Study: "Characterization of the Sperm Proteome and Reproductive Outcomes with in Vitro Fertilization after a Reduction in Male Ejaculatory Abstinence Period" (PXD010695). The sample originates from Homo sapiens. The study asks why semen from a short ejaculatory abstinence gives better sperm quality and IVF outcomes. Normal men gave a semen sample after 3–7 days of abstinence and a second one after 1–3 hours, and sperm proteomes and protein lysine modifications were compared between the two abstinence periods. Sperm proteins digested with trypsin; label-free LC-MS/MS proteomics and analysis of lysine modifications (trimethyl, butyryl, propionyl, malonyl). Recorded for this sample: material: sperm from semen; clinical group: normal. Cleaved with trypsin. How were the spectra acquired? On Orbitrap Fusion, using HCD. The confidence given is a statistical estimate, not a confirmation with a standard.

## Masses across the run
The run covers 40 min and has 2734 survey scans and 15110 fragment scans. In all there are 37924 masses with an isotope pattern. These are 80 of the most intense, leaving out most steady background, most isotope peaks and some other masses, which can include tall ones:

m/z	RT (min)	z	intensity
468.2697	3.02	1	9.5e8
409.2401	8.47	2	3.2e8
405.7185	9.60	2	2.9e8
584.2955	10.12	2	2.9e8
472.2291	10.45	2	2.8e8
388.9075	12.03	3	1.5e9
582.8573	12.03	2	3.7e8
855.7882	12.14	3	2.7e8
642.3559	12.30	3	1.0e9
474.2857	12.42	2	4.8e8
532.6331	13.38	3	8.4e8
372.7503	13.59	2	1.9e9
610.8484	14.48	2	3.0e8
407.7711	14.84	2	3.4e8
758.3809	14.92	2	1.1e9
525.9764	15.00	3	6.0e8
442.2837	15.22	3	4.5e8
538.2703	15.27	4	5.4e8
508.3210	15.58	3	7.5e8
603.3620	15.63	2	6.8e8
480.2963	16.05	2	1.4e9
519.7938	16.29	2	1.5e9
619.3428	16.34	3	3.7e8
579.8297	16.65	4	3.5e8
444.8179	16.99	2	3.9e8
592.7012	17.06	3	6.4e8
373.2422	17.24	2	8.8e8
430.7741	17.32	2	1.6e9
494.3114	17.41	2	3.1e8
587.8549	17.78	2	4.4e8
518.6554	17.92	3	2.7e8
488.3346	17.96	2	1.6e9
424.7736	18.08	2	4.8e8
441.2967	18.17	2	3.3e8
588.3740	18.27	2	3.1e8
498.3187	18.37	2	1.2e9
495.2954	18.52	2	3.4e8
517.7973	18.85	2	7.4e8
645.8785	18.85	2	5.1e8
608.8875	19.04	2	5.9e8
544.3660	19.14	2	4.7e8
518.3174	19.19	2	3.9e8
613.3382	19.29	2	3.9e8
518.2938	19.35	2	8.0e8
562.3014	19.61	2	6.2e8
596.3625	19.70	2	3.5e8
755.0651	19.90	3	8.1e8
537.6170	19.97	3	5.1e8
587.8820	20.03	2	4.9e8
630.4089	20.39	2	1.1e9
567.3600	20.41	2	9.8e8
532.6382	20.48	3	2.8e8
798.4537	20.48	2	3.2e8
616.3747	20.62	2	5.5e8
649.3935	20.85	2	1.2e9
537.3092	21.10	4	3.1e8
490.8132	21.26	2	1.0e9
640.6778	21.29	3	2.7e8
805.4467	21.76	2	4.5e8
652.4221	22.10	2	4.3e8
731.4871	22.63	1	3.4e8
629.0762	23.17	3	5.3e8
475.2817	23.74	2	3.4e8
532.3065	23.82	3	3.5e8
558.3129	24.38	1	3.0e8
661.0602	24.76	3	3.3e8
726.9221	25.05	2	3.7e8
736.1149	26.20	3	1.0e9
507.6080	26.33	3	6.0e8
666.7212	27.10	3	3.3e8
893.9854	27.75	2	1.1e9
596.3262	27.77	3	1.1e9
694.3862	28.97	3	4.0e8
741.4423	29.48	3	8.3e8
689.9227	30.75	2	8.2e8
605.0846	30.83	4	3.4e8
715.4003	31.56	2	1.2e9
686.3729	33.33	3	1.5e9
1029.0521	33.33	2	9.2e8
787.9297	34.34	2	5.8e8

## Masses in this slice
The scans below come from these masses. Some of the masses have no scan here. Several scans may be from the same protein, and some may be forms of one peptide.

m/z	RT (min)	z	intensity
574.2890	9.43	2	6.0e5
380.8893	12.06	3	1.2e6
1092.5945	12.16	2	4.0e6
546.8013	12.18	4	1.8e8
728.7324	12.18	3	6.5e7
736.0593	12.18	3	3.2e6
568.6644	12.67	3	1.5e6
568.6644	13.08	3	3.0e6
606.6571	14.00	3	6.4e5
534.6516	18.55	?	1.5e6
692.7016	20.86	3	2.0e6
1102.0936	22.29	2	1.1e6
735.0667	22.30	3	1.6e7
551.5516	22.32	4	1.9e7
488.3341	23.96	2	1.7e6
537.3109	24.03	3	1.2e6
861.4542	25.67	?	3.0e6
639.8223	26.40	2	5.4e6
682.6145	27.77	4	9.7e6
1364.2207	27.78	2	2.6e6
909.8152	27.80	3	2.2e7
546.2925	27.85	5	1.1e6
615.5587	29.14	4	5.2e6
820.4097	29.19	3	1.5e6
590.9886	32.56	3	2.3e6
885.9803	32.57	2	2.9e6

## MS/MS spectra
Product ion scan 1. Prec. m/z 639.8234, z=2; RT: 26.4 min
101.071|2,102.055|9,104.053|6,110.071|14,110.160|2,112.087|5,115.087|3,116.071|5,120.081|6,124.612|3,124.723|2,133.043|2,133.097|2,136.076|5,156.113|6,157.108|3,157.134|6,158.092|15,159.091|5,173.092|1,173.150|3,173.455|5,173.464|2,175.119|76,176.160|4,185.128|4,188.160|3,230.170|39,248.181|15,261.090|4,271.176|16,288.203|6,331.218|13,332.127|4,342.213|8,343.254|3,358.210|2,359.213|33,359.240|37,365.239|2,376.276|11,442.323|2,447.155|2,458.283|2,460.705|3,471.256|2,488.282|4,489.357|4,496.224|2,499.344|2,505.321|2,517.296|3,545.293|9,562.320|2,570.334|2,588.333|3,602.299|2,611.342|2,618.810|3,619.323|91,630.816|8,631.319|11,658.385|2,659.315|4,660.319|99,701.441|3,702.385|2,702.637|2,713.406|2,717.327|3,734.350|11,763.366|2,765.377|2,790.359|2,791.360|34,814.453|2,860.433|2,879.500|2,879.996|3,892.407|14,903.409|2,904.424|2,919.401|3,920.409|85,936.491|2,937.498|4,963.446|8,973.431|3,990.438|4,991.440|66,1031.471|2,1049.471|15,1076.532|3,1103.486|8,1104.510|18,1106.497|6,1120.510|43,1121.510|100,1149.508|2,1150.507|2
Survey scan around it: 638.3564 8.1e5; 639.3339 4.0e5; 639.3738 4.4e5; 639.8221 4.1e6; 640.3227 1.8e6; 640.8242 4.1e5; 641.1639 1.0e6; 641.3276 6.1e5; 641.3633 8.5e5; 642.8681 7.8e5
Putative IDs: {"(tmt)-EWDMEALR": "confident"}
Source protein: Cytoskeleton-associated protein 4 (CKAP4, Q07065)
Interpreted peaks: b(3) (660.32), y(5) (619.32), b(5) (920.41), y(1) (175.12), b(6) (991.44), cleaved tag (230.17), y(3) (359.24), b(4) (791.36), b(1) (359.21), y(2)-NH3 (271.18), y(1)-NH3 (158.09), a(5) (892.41), a(1) (331.22), y(6) (734.35), parent-H2O²⁺ 13C (631.32), b(2) (545.29), imm. E (102.06), parent-H2O²⁺ (630.82), y(3)-NH3 (342.21), a(6) (963.45), imm. M (104.05), y(2) (288.20), int(AL-CO) (157.13), imm. R-NH3 (112.09), imm. W (159.09), int(ME) (261.09), int(MEA) (332.13), int(AL) (185.13), y(4) (488.28), a(2) (517.30), y(1)-H2O (157.11), y(6)-NH3 (717.33), b(6)-H2O (973.43), y(5)-NH3 (602.30), y(7)-NH3 (903.41), a(4) (763.37), y(4)-NH3 (471.26), int(DMEA) (447.16)

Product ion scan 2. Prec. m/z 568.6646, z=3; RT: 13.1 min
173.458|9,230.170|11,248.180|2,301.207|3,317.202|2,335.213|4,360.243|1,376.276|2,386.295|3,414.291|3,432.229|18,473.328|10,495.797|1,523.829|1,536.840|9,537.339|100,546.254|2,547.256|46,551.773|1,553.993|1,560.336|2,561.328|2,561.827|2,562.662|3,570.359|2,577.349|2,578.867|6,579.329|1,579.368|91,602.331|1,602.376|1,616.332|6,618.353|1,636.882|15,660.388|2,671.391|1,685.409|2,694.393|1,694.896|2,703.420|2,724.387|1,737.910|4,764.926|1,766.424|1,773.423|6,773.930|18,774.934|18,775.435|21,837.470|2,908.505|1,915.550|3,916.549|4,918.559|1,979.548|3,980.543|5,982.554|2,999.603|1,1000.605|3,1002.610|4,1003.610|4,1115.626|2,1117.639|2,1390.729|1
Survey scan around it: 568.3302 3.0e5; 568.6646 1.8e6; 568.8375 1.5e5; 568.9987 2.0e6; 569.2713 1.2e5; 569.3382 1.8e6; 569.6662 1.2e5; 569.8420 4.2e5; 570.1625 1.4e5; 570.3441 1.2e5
Putative IDs: {"(tmt)-SN(deam)DPK(tmt)TEPK(tmt)": "confident"}
Source protein: Late cornified envelope-like proline-rich protein 1 (LELP1, Q5T871)
Interpreted peaks: y(6)²⁺ (579.37), b(3) (547.26), b(2) (432.23), y(7)²⁺ (636.88), cleaved tag (230.17), y(2) (473.33), b(7)²⁺ (616.33), parent-H2O³⁺ (562.66), y(1) (376.28), b(1) (317.20), y(4) (703.42), y(8)²⁺ 13C (694.90), y(4)-H2O (685.41), y(6)-H2O²⁺ (570.36), y(8)²⁺ (694.39), y(3) (602.38), int(DPK(tmt)T) (671.39)

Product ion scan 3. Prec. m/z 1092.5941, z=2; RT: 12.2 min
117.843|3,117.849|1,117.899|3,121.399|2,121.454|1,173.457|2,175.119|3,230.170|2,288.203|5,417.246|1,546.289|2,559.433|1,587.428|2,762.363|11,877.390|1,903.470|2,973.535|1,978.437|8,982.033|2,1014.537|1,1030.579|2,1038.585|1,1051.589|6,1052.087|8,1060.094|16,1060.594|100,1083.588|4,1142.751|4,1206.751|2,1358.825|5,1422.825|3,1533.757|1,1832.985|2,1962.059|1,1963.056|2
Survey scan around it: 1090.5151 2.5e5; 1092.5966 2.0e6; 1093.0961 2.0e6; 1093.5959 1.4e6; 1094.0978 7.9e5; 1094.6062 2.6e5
Putative IDs: {"(tmt)-K(tmt)M(ox)K(tmt)DTDSEEEIR": "confident"}
Source protein: Calmodulin-1 (CALM1, P0DP23)
Interpreted peaks: parent-CH4SO²⁺ (1060.59), y(6) (762.36), y(8) (978.44), b(6)-CH4SO (1358.83), y(2) (288.20), parent-H2O²⁺ (1083.59), b(4)-CH4SO (1142.75), y(1) (175.12), b(6) (1422.83), cleaved tag (230.17), b(4) (1206.75), y(4) (546.29), b(1) (587.43), b(10)-CH4SO (1832.99), y(3) (417.25), y(7) (877.39), y(11)-CH4SO (1533.76), a(1) (559.43)

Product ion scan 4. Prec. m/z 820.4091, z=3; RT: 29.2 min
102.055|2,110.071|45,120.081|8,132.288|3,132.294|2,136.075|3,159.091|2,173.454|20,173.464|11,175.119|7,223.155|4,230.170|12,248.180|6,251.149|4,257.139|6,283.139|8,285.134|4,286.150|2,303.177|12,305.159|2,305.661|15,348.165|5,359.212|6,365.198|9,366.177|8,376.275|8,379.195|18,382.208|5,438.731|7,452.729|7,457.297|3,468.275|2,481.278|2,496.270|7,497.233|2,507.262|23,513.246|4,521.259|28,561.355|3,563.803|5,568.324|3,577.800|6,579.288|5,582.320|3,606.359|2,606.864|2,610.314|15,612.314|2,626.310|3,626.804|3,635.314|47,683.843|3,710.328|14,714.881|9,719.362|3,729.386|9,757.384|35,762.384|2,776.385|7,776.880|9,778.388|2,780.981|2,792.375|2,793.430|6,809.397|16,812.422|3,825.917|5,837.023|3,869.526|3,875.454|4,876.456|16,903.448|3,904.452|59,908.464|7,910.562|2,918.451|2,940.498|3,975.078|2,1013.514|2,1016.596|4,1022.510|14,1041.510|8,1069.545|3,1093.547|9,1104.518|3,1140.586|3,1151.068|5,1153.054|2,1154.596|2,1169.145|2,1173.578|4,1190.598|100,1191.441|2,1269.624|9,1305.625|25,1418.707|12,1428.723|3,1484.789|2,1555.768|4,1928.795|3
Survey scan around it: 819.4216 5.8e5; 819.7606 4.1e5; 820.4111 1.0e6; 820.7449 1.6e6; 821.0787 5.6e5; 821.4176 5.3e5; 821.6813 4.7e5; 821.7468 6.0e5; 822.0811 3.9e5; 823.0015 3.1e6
Putative IDs: {"(tmt)-EHNFFHLDPANVVMFEQR": "confident"}
Source protein: UDP-N-acetylhexosamine pyrophosphorylase-like protein 1 (UAP1L1, Q3KQV9)
Interpreted peaks: y(10) (1190.60), b(5) (904.45), b(8)²⁺ (635.31), imm. H (110.07), b(4) (757.38), b(6)²⁺ (521.26), y(11) (1305.63), b(4)²⁺ (379.20), a(5) (876.46), y(6) (809.40), b(3)²⁺ (305.66), b(3) (610.31), y(8) (1022.51), y(5) (710.33), y(12) (1418.71), cleaved tag (230.17), y(2) (303.18), b(8) (1269.62), b(11)²⁺ 13C (776.88), y(9) (1093.55), a(4) (729.39), int(HLD) (366.18), int(PAN) (283.14), b(6) (1041.51), imm. F (120.08), y(1) (175.12), b(2) (496.27), y(7) (908.46), b(11)²⁺ (776.39), b(5)²⁺ (452.73), b(7)²⁺ (577.80), b(1) (359.21), int(FH-CO) (257.14), int(PANV) (382.21), b(12)²⁺ (825.92), y(4) (579.29), int(FHLD) (513.25), int(HL) (251.15), y(10)-NH3 (1173.58), y(13) (1555.77), b(13)²⁺ (875.45), int(HL-CO) (223.16), int(FH) (285.13), a(3) (582.32), b(10)²⁺ (719.36), b(9)²⁺ (683.84), b(8)-H2O²⁺ (626.31), b(8)-NH3²⁺ (626.80), y(13)²⁺ (778.39), y(2)-NH3 (286.15), y(6)-NH3 (792.38), imm. E (102.06), a(2) (468.28), int(PANVV) (481.28), int(PANVVM) (612.31), b(7) (1154.60), a(6) (1013.51)

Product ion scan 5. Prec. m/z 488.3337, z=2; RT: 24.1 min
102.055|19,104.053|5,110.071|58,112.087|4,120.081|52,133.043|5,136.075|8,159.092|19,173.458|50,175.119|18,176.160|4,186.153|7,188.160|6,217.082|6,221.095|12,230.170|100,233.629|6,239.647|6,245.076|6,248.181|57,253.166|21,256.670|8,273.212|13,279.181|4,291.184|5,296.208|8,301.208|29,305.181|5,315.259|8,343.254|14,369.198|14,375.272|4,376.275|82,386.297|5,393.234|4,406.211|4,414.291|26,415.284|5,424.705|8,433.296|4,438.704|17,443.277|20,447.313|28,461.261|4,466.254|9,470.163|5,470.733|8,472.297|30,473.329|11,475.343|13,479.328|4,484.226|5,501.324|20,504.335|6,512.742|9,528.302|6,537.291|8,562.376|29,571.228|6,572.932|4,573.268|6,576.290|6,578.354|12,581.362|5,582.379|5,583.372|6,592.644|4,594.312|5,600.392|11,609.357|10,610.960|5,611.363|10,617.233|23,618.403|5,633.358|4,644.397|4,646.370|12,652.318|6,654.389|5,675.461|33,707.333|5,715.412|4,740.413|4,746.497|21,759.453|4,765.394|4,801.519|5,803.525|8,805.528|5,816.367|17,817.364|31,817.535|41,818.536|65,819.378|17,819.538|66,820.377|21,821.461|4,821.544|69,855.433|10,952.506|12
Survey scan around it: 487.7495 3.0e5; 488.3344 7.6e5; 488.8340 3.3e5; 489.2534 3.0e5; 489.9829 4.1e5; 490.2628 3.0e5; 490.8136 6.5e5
Putative IDs: no confident match

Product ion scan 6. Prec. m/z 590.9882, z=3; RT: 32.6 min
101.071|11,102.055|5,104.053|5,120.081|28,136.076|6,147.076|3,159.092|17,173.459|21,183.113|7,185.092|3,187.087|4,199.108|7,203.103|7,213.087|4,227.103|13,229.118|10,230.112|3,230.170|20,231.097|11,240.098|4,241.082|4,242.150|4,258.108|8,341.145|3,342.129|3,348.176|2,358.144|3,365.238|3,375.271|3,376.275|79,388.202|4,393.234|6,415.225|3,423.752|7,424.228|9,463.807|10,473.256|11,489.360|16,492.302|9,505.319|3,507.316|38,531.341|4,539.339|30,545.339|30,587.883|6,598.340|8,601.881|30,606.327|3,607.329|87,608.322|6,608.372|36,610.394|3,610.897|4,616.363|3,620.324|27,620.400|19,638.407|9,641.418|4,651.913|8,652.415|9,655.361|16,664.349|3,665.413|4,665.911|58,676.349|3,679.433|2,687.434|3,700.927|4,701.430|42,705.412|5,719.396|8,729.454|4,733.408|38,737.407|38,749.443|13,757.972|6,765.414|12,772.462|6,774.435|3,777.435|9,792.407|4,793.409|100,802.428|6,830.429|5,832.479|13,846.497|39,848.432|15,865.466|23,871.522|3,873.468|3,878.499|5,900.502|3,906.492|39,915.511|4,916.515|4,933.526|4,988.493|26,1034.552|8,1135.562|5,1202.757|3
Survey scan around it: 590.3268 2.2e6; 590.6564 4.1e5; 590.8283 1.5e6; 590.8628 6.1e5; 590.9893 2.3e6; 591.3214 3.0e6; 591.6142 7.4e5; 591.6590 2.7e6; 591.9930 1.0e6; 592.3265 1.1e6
Putative IDs: {"(tmt)-YVDWIQETMK(tmt)": "confident"}
Source protein: Kallikrein-11 (KLK11, Q9UBX7)
Interpreted peaks: b(4) (793.41), b(3) (607.33), y(1) (376.28), b(5) (906.49), y(2) (507.32), y(4) (737.41), y(5) (865.47), cleaved tag (230.17), imm. W (159.09), y(5)-NH3 (848.43), a(4) (765.41), imm. Q (101.07), b(2) (492.30), y(5)-H2O²⁺ (424.23), y(4)-H2O (719.40), b(6) (1034.55), imm. Y (136.08), b(1) (393.23), a(5) (878.50), imm. E (102.06), imm. M (104.05), a(1) (365.24)
Further peaks fit a co-eluting peptide: (tmt)-DGPVGFADFVYK(tmt)/3 at m/z 591.66, with y(2) (539.34), b(4) (598.34), y(3) (638.41), b(5) (655.36), b(6) (802.43), b(7) (873.47), y(5) (900.50), b(8) (988.49), b(9) (1135.56)

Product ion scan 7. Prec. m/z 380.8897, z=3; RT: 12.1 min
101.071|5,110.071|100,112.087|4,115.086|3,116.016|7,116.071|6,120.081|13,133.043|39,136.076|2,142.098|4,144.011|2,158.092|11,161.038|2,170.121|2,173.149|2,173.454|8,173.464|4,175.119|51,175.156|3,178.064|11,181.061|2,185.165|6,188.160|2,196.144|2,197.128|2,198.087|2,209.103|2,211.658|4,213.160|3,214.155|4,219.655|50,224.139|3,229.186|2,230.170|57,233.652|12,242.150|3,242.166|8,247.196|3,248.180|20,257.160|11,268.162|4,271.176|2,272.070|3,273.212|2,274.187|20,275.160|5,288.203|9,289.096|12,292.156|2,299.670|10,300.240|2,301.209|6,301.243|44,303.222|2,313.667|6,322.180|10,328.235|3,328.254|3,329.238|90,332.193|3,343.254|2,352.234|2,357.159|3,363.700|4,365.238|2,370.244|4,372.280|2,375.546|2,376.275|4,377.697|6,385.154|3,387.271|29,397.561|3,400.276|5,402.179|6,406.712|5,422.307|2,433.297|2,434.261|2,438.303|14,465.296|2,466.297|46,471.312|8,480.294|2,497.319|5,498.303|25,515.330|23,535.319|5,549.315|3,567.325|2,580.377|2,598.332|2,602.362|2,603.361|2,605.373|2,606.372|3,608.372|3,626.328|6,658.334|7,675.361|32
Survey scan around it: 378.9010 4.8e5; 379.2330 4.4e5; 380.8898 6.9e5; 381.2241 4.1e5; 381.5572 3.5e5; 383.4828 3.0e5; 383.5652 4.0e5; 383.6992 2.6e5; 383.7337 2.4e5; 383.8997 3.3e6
Putative IDs: {"(tmt)-VHC(cam)QLVR": "confident"}
Source protein: Ceramide kinase (CERK, Q8TCT0)
Interpreted peaks: imm. H (110.07), b(1) (329.24), cleaved tag (230.17), y(1) (175.12), b(2) (466.30), a(1) (301.24), imm. C(cam) (133.04), y(5) (675.36), y(3) (387.27), y(4)-NH3 (498.30), y(4) (515.33), y(2) (274.19), a(2) (438.30), int(C(cam)Q) (289.10), b(2)²⁺ (233.65), y(1)-NH3 (158.09), y(2)-NH3 (257.16), y(5)-NH3 (658.33), b(4)²⁺ (377.70), b(3) (626.33), int(C(cam)QL) (402.18), b(3)²⁺ (313.67), int(LV-CO) (185.17), y(4)-H2O (497.32), imm. Q (101.07), y(6)²⁺ (406.71), y(3)-NH3 (370.24), imm. R-NH3 (112.09), int(QL-CO) (214.16), int(QL) (242.15), int(LV) (213.16), a(3) (598.33)

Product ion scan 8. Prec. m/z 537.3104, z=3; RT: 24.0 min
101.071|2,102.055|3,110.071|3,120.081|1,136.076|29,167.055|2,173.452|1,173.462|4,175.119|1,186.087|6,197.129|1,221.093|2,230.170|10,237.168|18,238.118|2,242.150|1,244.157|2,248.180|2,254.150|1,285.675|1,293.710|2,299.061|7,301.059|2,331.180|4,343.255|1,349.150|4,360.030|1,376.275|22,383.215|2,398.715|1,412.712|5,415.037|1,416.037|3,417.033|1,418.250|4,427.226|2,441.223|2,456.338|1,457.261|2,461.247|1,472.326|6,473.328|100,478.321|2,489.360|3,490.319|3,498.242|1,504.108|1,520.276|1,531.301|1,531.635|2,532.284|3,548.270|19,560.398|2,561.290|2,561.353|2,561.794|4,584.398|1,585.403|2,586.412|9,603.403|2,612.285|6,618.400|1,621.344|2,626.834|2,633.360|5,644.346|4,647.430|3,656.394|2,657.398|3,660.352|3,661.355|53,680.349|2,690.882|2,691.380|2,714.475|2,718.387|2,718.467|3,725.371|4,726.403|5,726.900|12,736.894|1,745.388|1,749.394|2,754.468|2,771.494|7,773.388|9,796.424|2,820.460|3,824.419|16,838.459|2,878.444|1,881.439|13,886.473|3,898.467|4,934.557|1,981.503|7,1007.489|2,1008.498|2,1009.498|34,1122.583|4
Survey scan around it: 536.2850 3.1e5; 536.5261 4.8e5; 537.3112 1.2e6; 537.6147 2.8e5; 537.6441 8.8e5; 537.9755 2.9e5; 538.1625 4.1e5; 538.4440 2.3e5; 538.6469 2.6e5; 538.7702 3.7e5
Putative IDs: not identified

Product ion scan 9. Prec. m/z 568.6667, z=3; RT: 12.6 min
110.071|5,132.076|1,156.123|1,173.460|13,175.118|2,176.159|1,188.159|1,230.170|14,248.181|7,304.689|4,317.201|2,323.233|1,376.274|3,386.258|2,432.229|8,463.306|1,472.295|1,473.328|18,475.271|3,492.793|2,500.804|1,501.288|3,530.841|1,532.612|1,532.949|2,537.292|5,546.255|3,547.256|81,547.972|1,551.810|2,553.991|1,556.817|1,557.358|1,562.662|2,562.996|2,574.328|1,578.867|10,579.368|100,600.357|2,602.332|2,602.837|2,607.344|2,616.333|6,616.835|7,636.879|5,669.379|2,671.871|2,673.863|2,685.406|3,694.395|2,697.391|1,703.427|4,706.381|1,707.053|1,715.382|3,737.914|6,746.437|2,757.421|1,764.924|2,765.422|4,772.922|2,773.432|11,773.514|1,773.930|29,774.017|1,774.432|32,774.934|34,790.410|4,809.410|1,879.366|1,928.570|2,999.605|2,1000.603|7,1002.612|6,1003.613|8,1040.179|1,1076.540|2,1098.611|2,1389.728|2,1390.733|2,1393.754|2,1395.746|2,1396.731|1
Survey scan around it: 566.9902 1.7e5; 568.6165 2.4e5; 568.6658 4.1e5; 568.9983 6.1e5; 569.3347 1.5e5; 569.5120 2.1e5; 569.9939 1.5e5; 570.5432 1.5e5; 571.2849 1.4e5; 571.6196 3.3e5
The same precursor as scan 2. Shared peaks include scan 2's b(2), b(3), b(7)²⁺, y(1), y(2), y(6)²⁺, y(7)²⁺ and y(8)²⁺.
Putative IDs: {"(tmt)-SN(deam)DPK(tmt)TEPK(tmt)": "confident"}
Source protein: Late cornified envelope-like proline-rich protein 1 (LELP1, Q5T871)
Interpreted peaks: y(6)²⁺ (579.37), b(3) (547.26), y(2) (473.33), cleaved tag (230.17), b(2) (432.23), b(7)²⁺ 13C (616.84), b(7)²⁺ (616.33), y(7)²⁺ (636.88), y(4)-H2O (685.41), y(1) (376.27), b(5)²⁺ (501.29), parent-H2O³⁺ 13C (563.00), b(1) (317.20), b(6)²⁺ (551.81), y(8)²⁺ (694.40), parent-H2O³⁺ (562.66), y(5)²⁺ (530.84)

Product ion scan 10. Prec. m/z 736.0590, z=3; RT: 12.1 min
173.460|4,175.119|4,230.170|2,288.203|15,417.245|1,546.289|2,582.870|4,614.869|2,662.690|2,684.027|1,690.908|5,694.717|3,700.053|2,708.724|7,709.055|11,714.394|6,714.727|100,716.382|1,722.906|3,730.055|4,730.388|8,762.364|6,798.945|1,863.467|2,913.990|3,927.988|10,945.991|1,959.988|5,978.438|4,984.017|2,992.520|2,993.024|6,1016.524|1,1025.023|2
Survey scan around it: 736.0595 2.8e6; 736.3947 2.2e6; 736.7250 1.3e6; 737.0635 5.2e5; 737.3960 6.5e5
Relative to scan 3, the neutral mass is about 21.98 Da heavier. The peaks in common include scan 3's y(1), y(2), y(3), y(4), y(6) and y(8).
Putative IDs: {"(tmt)-K(tmt)M(ox)K(tmt)DTDSEEEIR, carrying a sodium ion in place of a proton (+21.982 Da) at an undetermined site": "fairly confident"}
Source protein: Calmodulin-1 (CALM1, P0DP23)
Interpreted peaks: parent-CH4SO³⁺ (714.73), y(2) (288.20), parent-NH3³⁺ (730.39), y(6) (762.36), b(6)-NH3²⁺ (714.39), b(10)²⁺ (959.99), y(1) (175.12), y(8) (978.44), parent-H2O³⁺ (730.06), b(6)²⁺ (722.91), b(4)²⁺ (614.87), y(4) (546.29), cleaved tag (230.17), y(3) (417.25), b(11)²⁺ (1016.52)

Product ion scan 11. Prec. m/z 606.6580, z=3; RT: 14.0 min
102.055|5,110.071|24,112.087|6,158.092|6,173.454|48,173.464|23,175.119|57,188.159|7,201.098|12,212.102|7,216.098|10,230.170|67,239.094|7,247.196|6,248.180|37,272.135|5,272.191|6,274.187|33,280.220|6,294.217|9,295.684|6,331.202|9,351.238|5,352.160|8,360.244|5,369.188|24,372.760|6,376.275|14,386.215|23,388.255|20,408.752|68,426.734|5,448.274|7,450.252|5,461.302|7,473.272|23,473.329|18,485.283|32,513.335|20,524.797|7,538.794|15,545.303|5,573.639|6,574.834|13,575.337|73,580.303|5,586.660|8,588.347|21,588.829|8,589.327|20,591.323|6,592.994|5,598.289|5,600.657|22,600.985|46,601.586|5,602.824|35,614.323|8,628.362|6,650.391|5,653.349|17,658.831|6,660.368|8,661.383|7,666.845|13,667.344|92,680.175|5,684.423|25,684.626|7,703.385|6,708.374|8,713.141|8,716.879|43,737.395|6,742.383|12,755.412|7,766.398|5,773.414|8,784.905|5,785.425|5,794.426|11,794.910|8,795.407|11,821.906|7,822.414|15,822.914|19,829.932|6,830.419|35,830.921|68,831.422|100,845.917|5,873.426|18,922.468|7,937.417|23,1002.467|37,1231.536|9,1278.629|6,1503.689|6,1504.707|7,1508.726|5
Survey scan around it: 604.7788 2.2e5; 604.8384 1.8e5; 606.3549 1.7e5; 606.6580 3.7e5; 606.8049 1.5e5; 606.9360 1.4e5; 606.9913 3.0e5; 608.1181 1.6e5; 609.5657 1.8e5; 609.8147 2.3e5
Putative IDs: {"(tmt)-K(tmt)NDEMQEVPNR": "confident"}
Source protein: Sperm protein associated with the nucleus on the X chromosome N3 (SPANXN3, Q5MJ09)
Interpreted peaks: b(7)²⁺ (667.34), b(3)²⁺ (408.75), cleaved tag (230.17), y(1) (175.12), parent-NH3³⁺ (600.99), b(8)²⁺ (716.88), y(8) (1002.47), b(6)²⁺ (602.82), y(4) (485.28), y(3)-NH3 (369.19), y(3) (386.22), b(4)²⁺ (473.27), parent-H2O³⁺ (600.66), y(7) (873.43), b(5)²⁺ (538.79), y(6) (742.38), b(1)²⁺ (294.22), y(10) (1231.54), y(5) (614.32), imm. R-NH3 (112.09), b(7)-NH3²⁺ (658.83), y(1)-NH3 (158.09), y(2)-NH3 (272.14), b(2)²⁺ (351.24), imm. E (102.06)

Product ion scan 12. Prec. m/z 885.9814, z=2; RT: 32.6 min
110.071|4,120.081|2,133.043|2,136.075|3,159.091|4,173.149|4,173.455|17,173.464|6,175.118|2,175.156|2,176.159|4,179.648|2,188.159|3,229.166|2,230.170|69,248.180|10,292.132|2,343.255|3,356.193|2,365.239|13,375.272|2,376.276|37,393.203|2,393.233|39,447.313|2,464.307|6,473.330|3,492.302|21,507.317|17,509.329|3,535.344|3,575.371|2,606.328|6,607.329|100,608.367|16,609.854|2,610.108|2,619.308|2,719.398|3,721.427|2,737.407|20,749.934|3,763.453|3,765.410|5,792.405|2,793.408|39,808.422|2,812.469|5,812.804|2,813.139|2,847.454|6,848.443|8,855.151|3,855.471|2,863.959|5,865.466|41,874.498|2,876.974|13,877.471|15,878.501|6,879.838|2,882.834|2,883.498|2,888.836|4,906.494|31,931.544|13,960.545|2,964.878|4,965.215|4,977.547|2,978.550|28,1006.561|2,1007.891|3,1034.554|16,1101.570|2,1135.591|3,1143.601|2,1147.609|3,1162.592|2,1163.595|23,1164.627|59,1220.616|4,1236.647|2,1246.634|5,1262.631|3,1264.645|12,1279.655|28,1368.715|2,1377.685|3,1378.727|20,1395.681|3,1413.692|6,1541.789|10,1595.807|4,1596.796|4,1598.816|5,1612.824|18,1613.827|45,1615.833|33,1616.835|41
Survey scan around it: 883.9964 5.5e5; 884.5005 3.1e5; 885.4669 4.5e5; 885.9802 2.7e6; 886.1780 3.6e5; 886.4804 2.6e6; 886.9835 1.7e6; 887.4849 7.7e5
The same neutral mass as scan 6, at another charge and at about the same time. Recurring here: that scan's b(3), b(4), b(5), b(6), y(1), y(2), y(4) and y(5).
Putative IDs: {"(tmt)-YVDWIQETMK(tmt)": "confident"}
Source protein: Kallikrein-11 (KLK11, Q9UBX7)
Interpreted peaks: b(3) (607.33), cleaved tag (230.17), y(7) (1164.63), y(5) (865.47), b(4) (793.41), b(1) (393.23), y(1) (376.28), b(5) (906.49), y(6) (978.55), y(8) (1279.66), b(7) (1163.60), b(2) (492.30), y(4) (737.41), y(9) (1378.73), y(2) (507.32), y(3) (608.37), b(6) (1034.55), parent-NH3²⁺ (877.47), a(1) (365.24), parent-H2O²⁺ (876.97), b(8) (1264.65), y(5)-NH3 (848.44), a(2) (464.31), y(5)-H2O (847.45), a(5) (878.50), a(4) (765.41), b(8)-H2O (1246.63), imm. W (159.09), y(7)-NH3 (1147.61), b(9) (1395.68), y(8)-NH3 (1262.63), y(4)-H2O (719.40), imm. Y (136.08), b(9)-H2O (1377.69), a(6) (1006.56), a(8) (1236.65), y(6)-H2O (960.55)

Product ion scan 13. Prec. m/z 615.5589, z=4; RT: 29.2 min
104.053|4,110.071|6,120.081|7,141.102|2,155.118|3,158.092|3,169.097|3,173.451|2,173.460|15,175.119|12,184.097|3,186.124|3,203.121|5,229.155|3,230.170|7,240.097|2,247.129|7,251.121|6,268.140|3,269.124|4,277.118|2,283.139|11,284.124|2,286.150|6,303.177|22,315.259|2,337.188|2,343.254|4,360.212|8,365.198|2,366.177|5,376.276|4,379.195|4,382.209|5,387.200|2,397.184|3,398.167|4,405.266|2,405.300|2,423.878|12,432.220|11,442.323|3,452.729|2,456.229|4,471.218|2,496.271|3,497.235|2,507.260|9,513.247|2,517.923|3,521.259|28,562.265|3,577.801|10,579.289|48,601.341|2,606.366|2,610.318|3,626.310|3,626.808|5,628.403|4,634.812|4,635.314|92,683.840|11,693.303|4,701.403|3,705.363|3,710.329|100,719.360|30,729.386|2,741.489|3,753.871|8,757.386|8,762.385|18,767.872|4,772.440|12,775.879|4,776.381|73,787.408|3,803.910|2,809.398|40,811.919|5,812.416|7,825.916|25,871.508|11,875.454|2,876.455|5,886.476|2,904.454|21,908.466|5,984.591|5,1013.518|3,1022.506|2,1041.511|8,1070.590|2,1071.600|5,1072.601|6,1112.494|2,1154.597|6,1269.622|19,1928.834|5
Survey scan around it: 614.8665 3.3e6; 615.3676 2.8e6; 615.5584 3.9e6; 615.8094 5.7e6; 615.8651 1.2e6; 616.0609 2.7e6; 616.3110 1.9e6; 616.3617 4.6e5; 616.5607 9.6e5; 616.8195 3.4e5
Same neutral mass as scan 4, in a different charge state and at about the same time. The peaks in common include scan 4's b(13)²⁺, y(1), y(2), y(4), y(5), y(6), y(7) and y(8).
Putative IDs: {"(tmt)-EHNFFHLDPANVVMFEQR": "confident"}
Source protein: UDP-N-acetylhexosamine pyrophosphorylase-like protein 1 (UAP1L1, Q3KQV9)
Interpreted peaks: y(5) (710.33), b(8)²⁺ (635.31), b(11)²⁺ (776.38), y(4) (579.29), y(6) (809.40), b(10)²⁺ (719.36), b(6)²⁺ (521.26), b(12)²⁺ (825.92), y(2) (303.18), b(5) (904.45), b(8) (1269.62), b(8)³⁺ (423.88), y(1) (175.12), int(PAN) (283.14), b(9)²⁺ (683.84), y(3) (432.22), b(7)²⁺ (577.80), b(4) (757.39), b(6) (1041.51), cleaved tag (230.17), imm. F (120.08), imm. H (110.07), b(7) (1154.60), y(2)-NH3 (286.15), int(PANV) (382.21), y(7) (908.47), b(8)-NH3²⁺ (626.81), int(HLD) (366.18), a(5) (876.46), imm. M (104.05), y(5)-NH3 (693.30), int(DPAN) (398.17), b(9)³⁺ (456.23), b(11)-NH3²⁺ (767.87), b(4)²⁺ (379.20), b(3) (610.32), b(11)³⁺ (517.92), y(1)-NH3 (158.09), int(PA) (169.10), a(6) (1013.52), b(2) (496.27), b(8)-H2O²⁺ (626.31), y(4)-NH3 (562.27), int(FE) (277.12), y(8) (1022.51), a(4) (729.39), b(5)²⁺ (452.73), b(13)²⁺ (875.45), int(FHLD) (513.25), int(PA-CO) (141.10), int(DPA) (284.12)
Further peaks fit a co-eluting peptide: (tmt)-LVWIPSER/2 at m/z 614.87, with b(2) (442.32), b(3) (628.40), b(4) (741.49), y(6) (787.41), y(7) (886.48)

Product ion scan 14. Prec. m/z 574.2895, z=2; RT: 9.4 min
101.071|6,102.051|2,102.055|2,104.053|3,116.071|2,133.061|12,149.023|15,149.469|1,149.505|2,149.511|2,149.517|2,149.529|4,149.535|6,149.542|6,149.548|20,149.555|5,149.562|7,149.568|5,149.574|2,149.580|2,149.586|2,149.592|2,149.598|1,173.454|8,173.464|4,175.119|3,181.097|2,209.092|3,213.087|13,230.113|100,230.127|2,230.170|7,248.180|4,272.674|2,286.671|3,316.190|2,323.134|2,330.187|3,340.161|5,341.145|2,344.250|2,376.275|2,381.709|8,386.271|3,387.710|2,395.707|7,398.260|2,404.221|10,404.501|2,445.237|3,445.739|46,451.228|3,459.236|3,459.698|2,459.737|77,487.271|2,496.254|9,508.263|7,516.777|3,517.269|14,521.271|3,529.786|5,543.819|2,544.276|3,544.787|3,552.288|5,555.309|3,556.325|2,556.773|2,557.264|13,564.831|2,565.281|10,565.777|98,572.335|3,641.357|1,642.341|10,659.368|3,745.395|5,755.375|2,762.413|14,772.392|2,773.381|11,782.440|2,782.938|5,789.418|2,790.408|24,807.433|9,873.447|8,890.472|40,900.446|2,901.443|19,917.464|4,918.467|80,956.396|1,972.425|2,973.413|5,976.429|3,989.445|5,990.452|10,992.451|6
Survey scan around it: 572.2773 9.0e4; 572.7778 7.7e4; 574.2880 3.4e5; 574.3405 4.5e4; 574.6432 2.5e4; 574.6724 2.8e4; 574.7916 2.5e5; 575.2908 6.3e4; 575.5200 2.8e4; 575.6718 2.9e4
Putative IDs: {"(tmt)-RGESMQPN": "confident"}
Source protein: Eukaryotic translation initiation factor 3 subunit G (EIF3G, O75821)
Interpreted peaks: y(2) (230.11), parent-NH3²⁺ (565.78), b(6) (918.47), b(6)²⁺ (459.74), a(6) (890.47), b(5) (790.41), b(6)-NH3 (901.44), a(5) (762.41), y(2)-NH3 (213.09), y(1) (133.06), b(5)-NH3 (773.38), parent-H2O²⁺ (565.28), b(4)-NH3 (642.34), b(7)²⁺ (508.26), b(5)²⁺ (395.71), cleaved tag (230.17), imm. Q (101.07), y(3)-H2O (340.16), b(4) (659.37), b(3) (572.34), b(6)-NH3²⁺ (451.23), imm. M (104.05), b(4)²⁺ (330.19), b(3)-NH3 (555.31), b(1) (386.27), y(3)-NH3 (341.15), b(5)-H2O (772.39), imm. E (102.06), b(4)-H2O (641.36)

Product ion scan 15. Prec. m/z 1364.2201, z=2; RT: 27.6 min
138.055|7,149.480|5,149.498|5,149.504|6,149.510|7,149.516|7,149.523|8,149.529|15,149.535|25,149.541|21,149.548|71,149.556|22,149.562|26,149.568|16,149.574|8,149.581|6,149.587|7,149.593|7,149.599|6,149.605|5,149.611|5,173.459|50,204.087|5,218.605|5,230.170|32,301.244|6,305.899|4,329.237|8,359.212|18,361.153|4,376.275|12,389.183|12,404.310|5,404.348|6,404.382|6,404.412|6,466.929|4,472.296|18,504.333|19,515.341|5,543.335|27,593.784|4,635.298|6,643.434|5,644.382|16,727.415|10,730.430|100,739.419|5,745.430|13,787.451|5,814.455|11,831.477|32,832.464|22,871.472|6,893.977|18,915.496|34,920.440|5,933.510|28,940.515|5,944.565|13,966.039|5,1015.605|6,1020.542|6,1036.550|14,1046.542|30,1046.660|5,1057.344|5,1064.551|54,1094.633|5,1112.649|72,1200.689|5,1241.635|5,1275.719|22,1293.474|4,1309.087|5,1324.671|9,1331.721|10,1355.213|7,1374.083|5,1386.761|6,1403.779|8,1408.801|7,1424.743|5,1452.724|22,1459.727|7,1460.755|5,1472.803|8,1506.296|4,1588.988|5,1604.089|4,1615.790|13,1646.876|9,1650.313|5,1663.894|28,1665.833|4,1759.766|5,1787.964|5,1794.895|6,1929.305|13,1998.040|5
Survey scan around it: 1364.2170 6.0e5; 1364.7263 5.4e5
Putative IDs: {"(tmt)-ELATTSTMPYQYPALTPEQK(tmt)": "confident"}
Source protein: Isoform 2 of Fructose-bisphosphate aldolase A (ALDOA, P04075-2)
Interpreted peaks: y(4) (730.43), y(8) (1112.65), b(8) (1064.55), b(7)-H2O (915.50), y(5) (831.48), cleaved tag (230.17), b(8)-H2O (1046.54), y(12) (1663.89), b(7) (933.51), b(3) (543.34), y(9) (1275.72), b(11) (1452.72), b(6) (832.46), y(2) (504.33), b(1) (359.21), b(2) (472.30), b(4) (644.38), a(8) (1036.55), b(12) (1615.79), y(6) (944.57), b(5) (745.43), int(PYQ) (389.18), y(1) (376.28), b(6)-H2O (814.46), b(5)-H2O (727.42), b(10) (1324.67), y(12)-NH3 (1646.88), y(10) (1403.78), parent-H2O²⁺ (1355.21), y(10)-NH3 (1386.76), y(7) (1015.61), y(8)-H2O (1094.63), a(3) (515.34)

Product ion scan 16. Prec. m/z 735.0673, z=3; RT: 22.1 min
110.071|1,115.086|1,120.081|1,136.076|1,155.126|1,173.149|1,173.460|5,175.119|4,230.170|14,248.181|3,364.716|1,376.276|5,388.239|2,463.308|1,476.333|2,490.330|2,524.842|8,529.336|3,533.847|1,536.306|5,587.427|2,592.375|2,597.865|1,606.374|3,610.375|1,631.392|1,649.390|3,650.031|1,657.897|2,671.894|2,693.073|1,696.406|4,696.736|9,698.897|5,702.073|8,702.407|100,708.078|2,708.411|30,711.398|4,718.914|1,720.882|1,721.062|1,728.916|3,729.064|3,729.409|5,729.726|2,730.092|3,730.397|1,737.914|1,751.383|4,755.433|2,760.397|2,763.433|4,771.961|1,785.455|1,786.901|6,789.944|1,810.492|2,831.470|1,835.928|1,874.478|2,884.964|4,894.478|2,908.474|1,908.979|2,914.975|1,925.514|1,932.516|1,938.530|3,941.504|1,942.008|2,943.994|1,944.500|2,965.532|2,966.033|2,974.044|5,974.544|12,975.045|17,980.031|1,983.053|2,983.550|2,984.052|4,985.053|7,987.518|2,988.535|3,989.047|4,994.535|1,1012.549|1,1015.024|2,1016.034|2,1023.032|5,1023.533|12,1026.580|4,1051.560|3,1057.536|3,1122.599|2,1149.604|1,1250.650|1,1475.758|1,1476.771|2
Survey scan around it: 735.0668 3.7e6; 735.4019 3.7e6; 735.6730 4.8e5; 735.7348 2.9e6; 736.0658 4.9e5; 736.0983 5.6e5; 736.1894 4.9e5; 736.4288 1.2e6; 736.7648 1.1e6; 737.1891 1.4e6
Putative IDs: {"(tmt)-SAPSRPQQAGYEAPVLFR": "fairly confident"}
Source protein: Biogenesis of lysosome-related organelles complex 1 subunit 4 (BLOC1S4, Q9NUP1)
Interpreted peaks: cleaved tag (230.17), b(13)²⁺ (786.90), b(12)²⁺ (751.38), y(1) (175.12), b(15)²⁺ (884.96), b(5)-NH3 (711.40), parent-H2O³⁺ (729.06), y(9) (1051.56), b(2) (388.24), y(10) (1122.60), b(16)²⁺ 13C (942.01), y(16)²⁺ 13C (908.98), y(17)²⁺ 13C (944.50), y(13) 13C (1476.77), y(13) (1475.76), imm. F (120.08), imm. Y (136.08), b(16)²⁺ (941.50), y(7) (831.47), y(17)²⁺ (943.99), b(5)²⁺ (364.72), y(5) (631.39), y(16)²⁺ (908.47), y(8) (994.54), y(11) (1250.65)

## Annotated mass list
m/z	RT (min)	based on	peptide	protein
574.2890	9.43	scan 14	(tmt)-RGESMQPN	EIF3G
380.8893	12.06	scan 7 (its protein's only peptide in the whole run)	(tmt)-VHC(cam)QLVR	CERK (rests on one peptide)
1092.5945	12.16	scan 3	(tmt)-K(tmt)M(ox)K(tmt)DTDSEEEIR	CALM1
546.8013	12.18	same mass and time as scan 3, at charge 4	(tmt)-K(tmt)M(ox)K(tmt)DTDSEEEIR	CALM1
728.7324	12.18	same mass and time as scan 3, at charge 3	(tmt)-K(tmt)M(ox)K(tmt)DTDSEEEIR	CALM1
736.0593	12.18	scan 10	(tmt)-K(tmt)M(ox)K(tmt)DTDSEEEIR with a sodium ion in place of a proton (+21.982 Da); the site is not settled	CALM1
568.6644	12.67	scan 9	(tmt)-SN(deam)DPK(tmt)TEPK(tmt)	LELP1
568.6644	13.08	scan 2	(tmt)-SN(deam)DPK(tmt)TEPK(tmt)	LELP1
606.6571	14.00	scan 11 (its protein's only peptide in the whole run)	(tmt)-K(tmt)NDEMQEVPNR	SPANXN3 (rests on one peptide)
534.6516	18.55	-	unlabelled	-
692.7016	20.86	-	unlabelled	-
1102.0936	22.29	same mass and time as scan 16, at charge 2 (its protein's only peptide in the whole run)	(tmt)-SAPSRPQQAGYEAPVLFR	BLOC1S4 (rests on one peptide)
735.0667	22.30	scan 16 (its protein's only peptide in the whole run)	(tmt)-SAPSRPQQAGYEAPVLFR	BLOC1S4 (rests on one peptide)
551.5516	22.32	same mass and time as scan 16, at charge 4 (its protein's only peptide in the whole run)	(tmt)-SAPSRPQQAGYEAPVLFR	BLOC1S4 (rests on one peptide)
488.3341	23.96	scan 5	unlabelled	-
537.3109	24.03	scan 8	unlabelled	-
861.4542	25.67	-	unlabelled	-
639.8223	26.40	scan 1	(tmt)-EWDMEALR	CKAP4
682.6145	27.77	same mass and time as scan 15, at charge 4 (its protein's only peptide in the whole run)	(tmt)-ELATTSTMPYQYPALTPEQK(tmt)	ALDOA (rests on one peptide)
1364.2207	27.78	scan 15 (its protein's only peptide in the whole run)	(tmt)-ELATTSTMPYQYPALTPEQK(tmt)	ALDOA (rests on one peptide)
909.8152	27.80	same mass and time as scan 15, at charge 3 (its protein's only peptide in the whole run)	(tmt)-ELATTSTMPYQYPALTPEQK(tmt)	ALDOA (rests on one peptide)
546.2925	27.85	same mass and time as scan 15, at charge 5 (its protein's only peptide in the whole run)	(tmt)-ELATTSTMPYQYPALTPEQK(tmt)	ALDOA (rests on one peptide)
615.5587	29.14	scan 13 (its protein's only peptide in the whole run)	(tmt)-EHNFFHLDPANVVMFEQR	UAP1L1 (rests on one peptide)
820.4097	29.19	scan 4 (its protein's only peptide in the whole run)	(tmt)-EHNFFHLDPANVVMFEQR	UAP1L1 (rests on one peptide)
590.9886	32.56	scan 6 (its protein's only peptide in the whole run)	(tmt)-YVDWIQETMK(tmt)	KLK11 (rests on one peptide)
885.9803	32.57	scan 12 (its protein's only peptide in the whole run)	(tmt)-YVDWIQETMK(tmt)	KLK11 (rests on one peptide)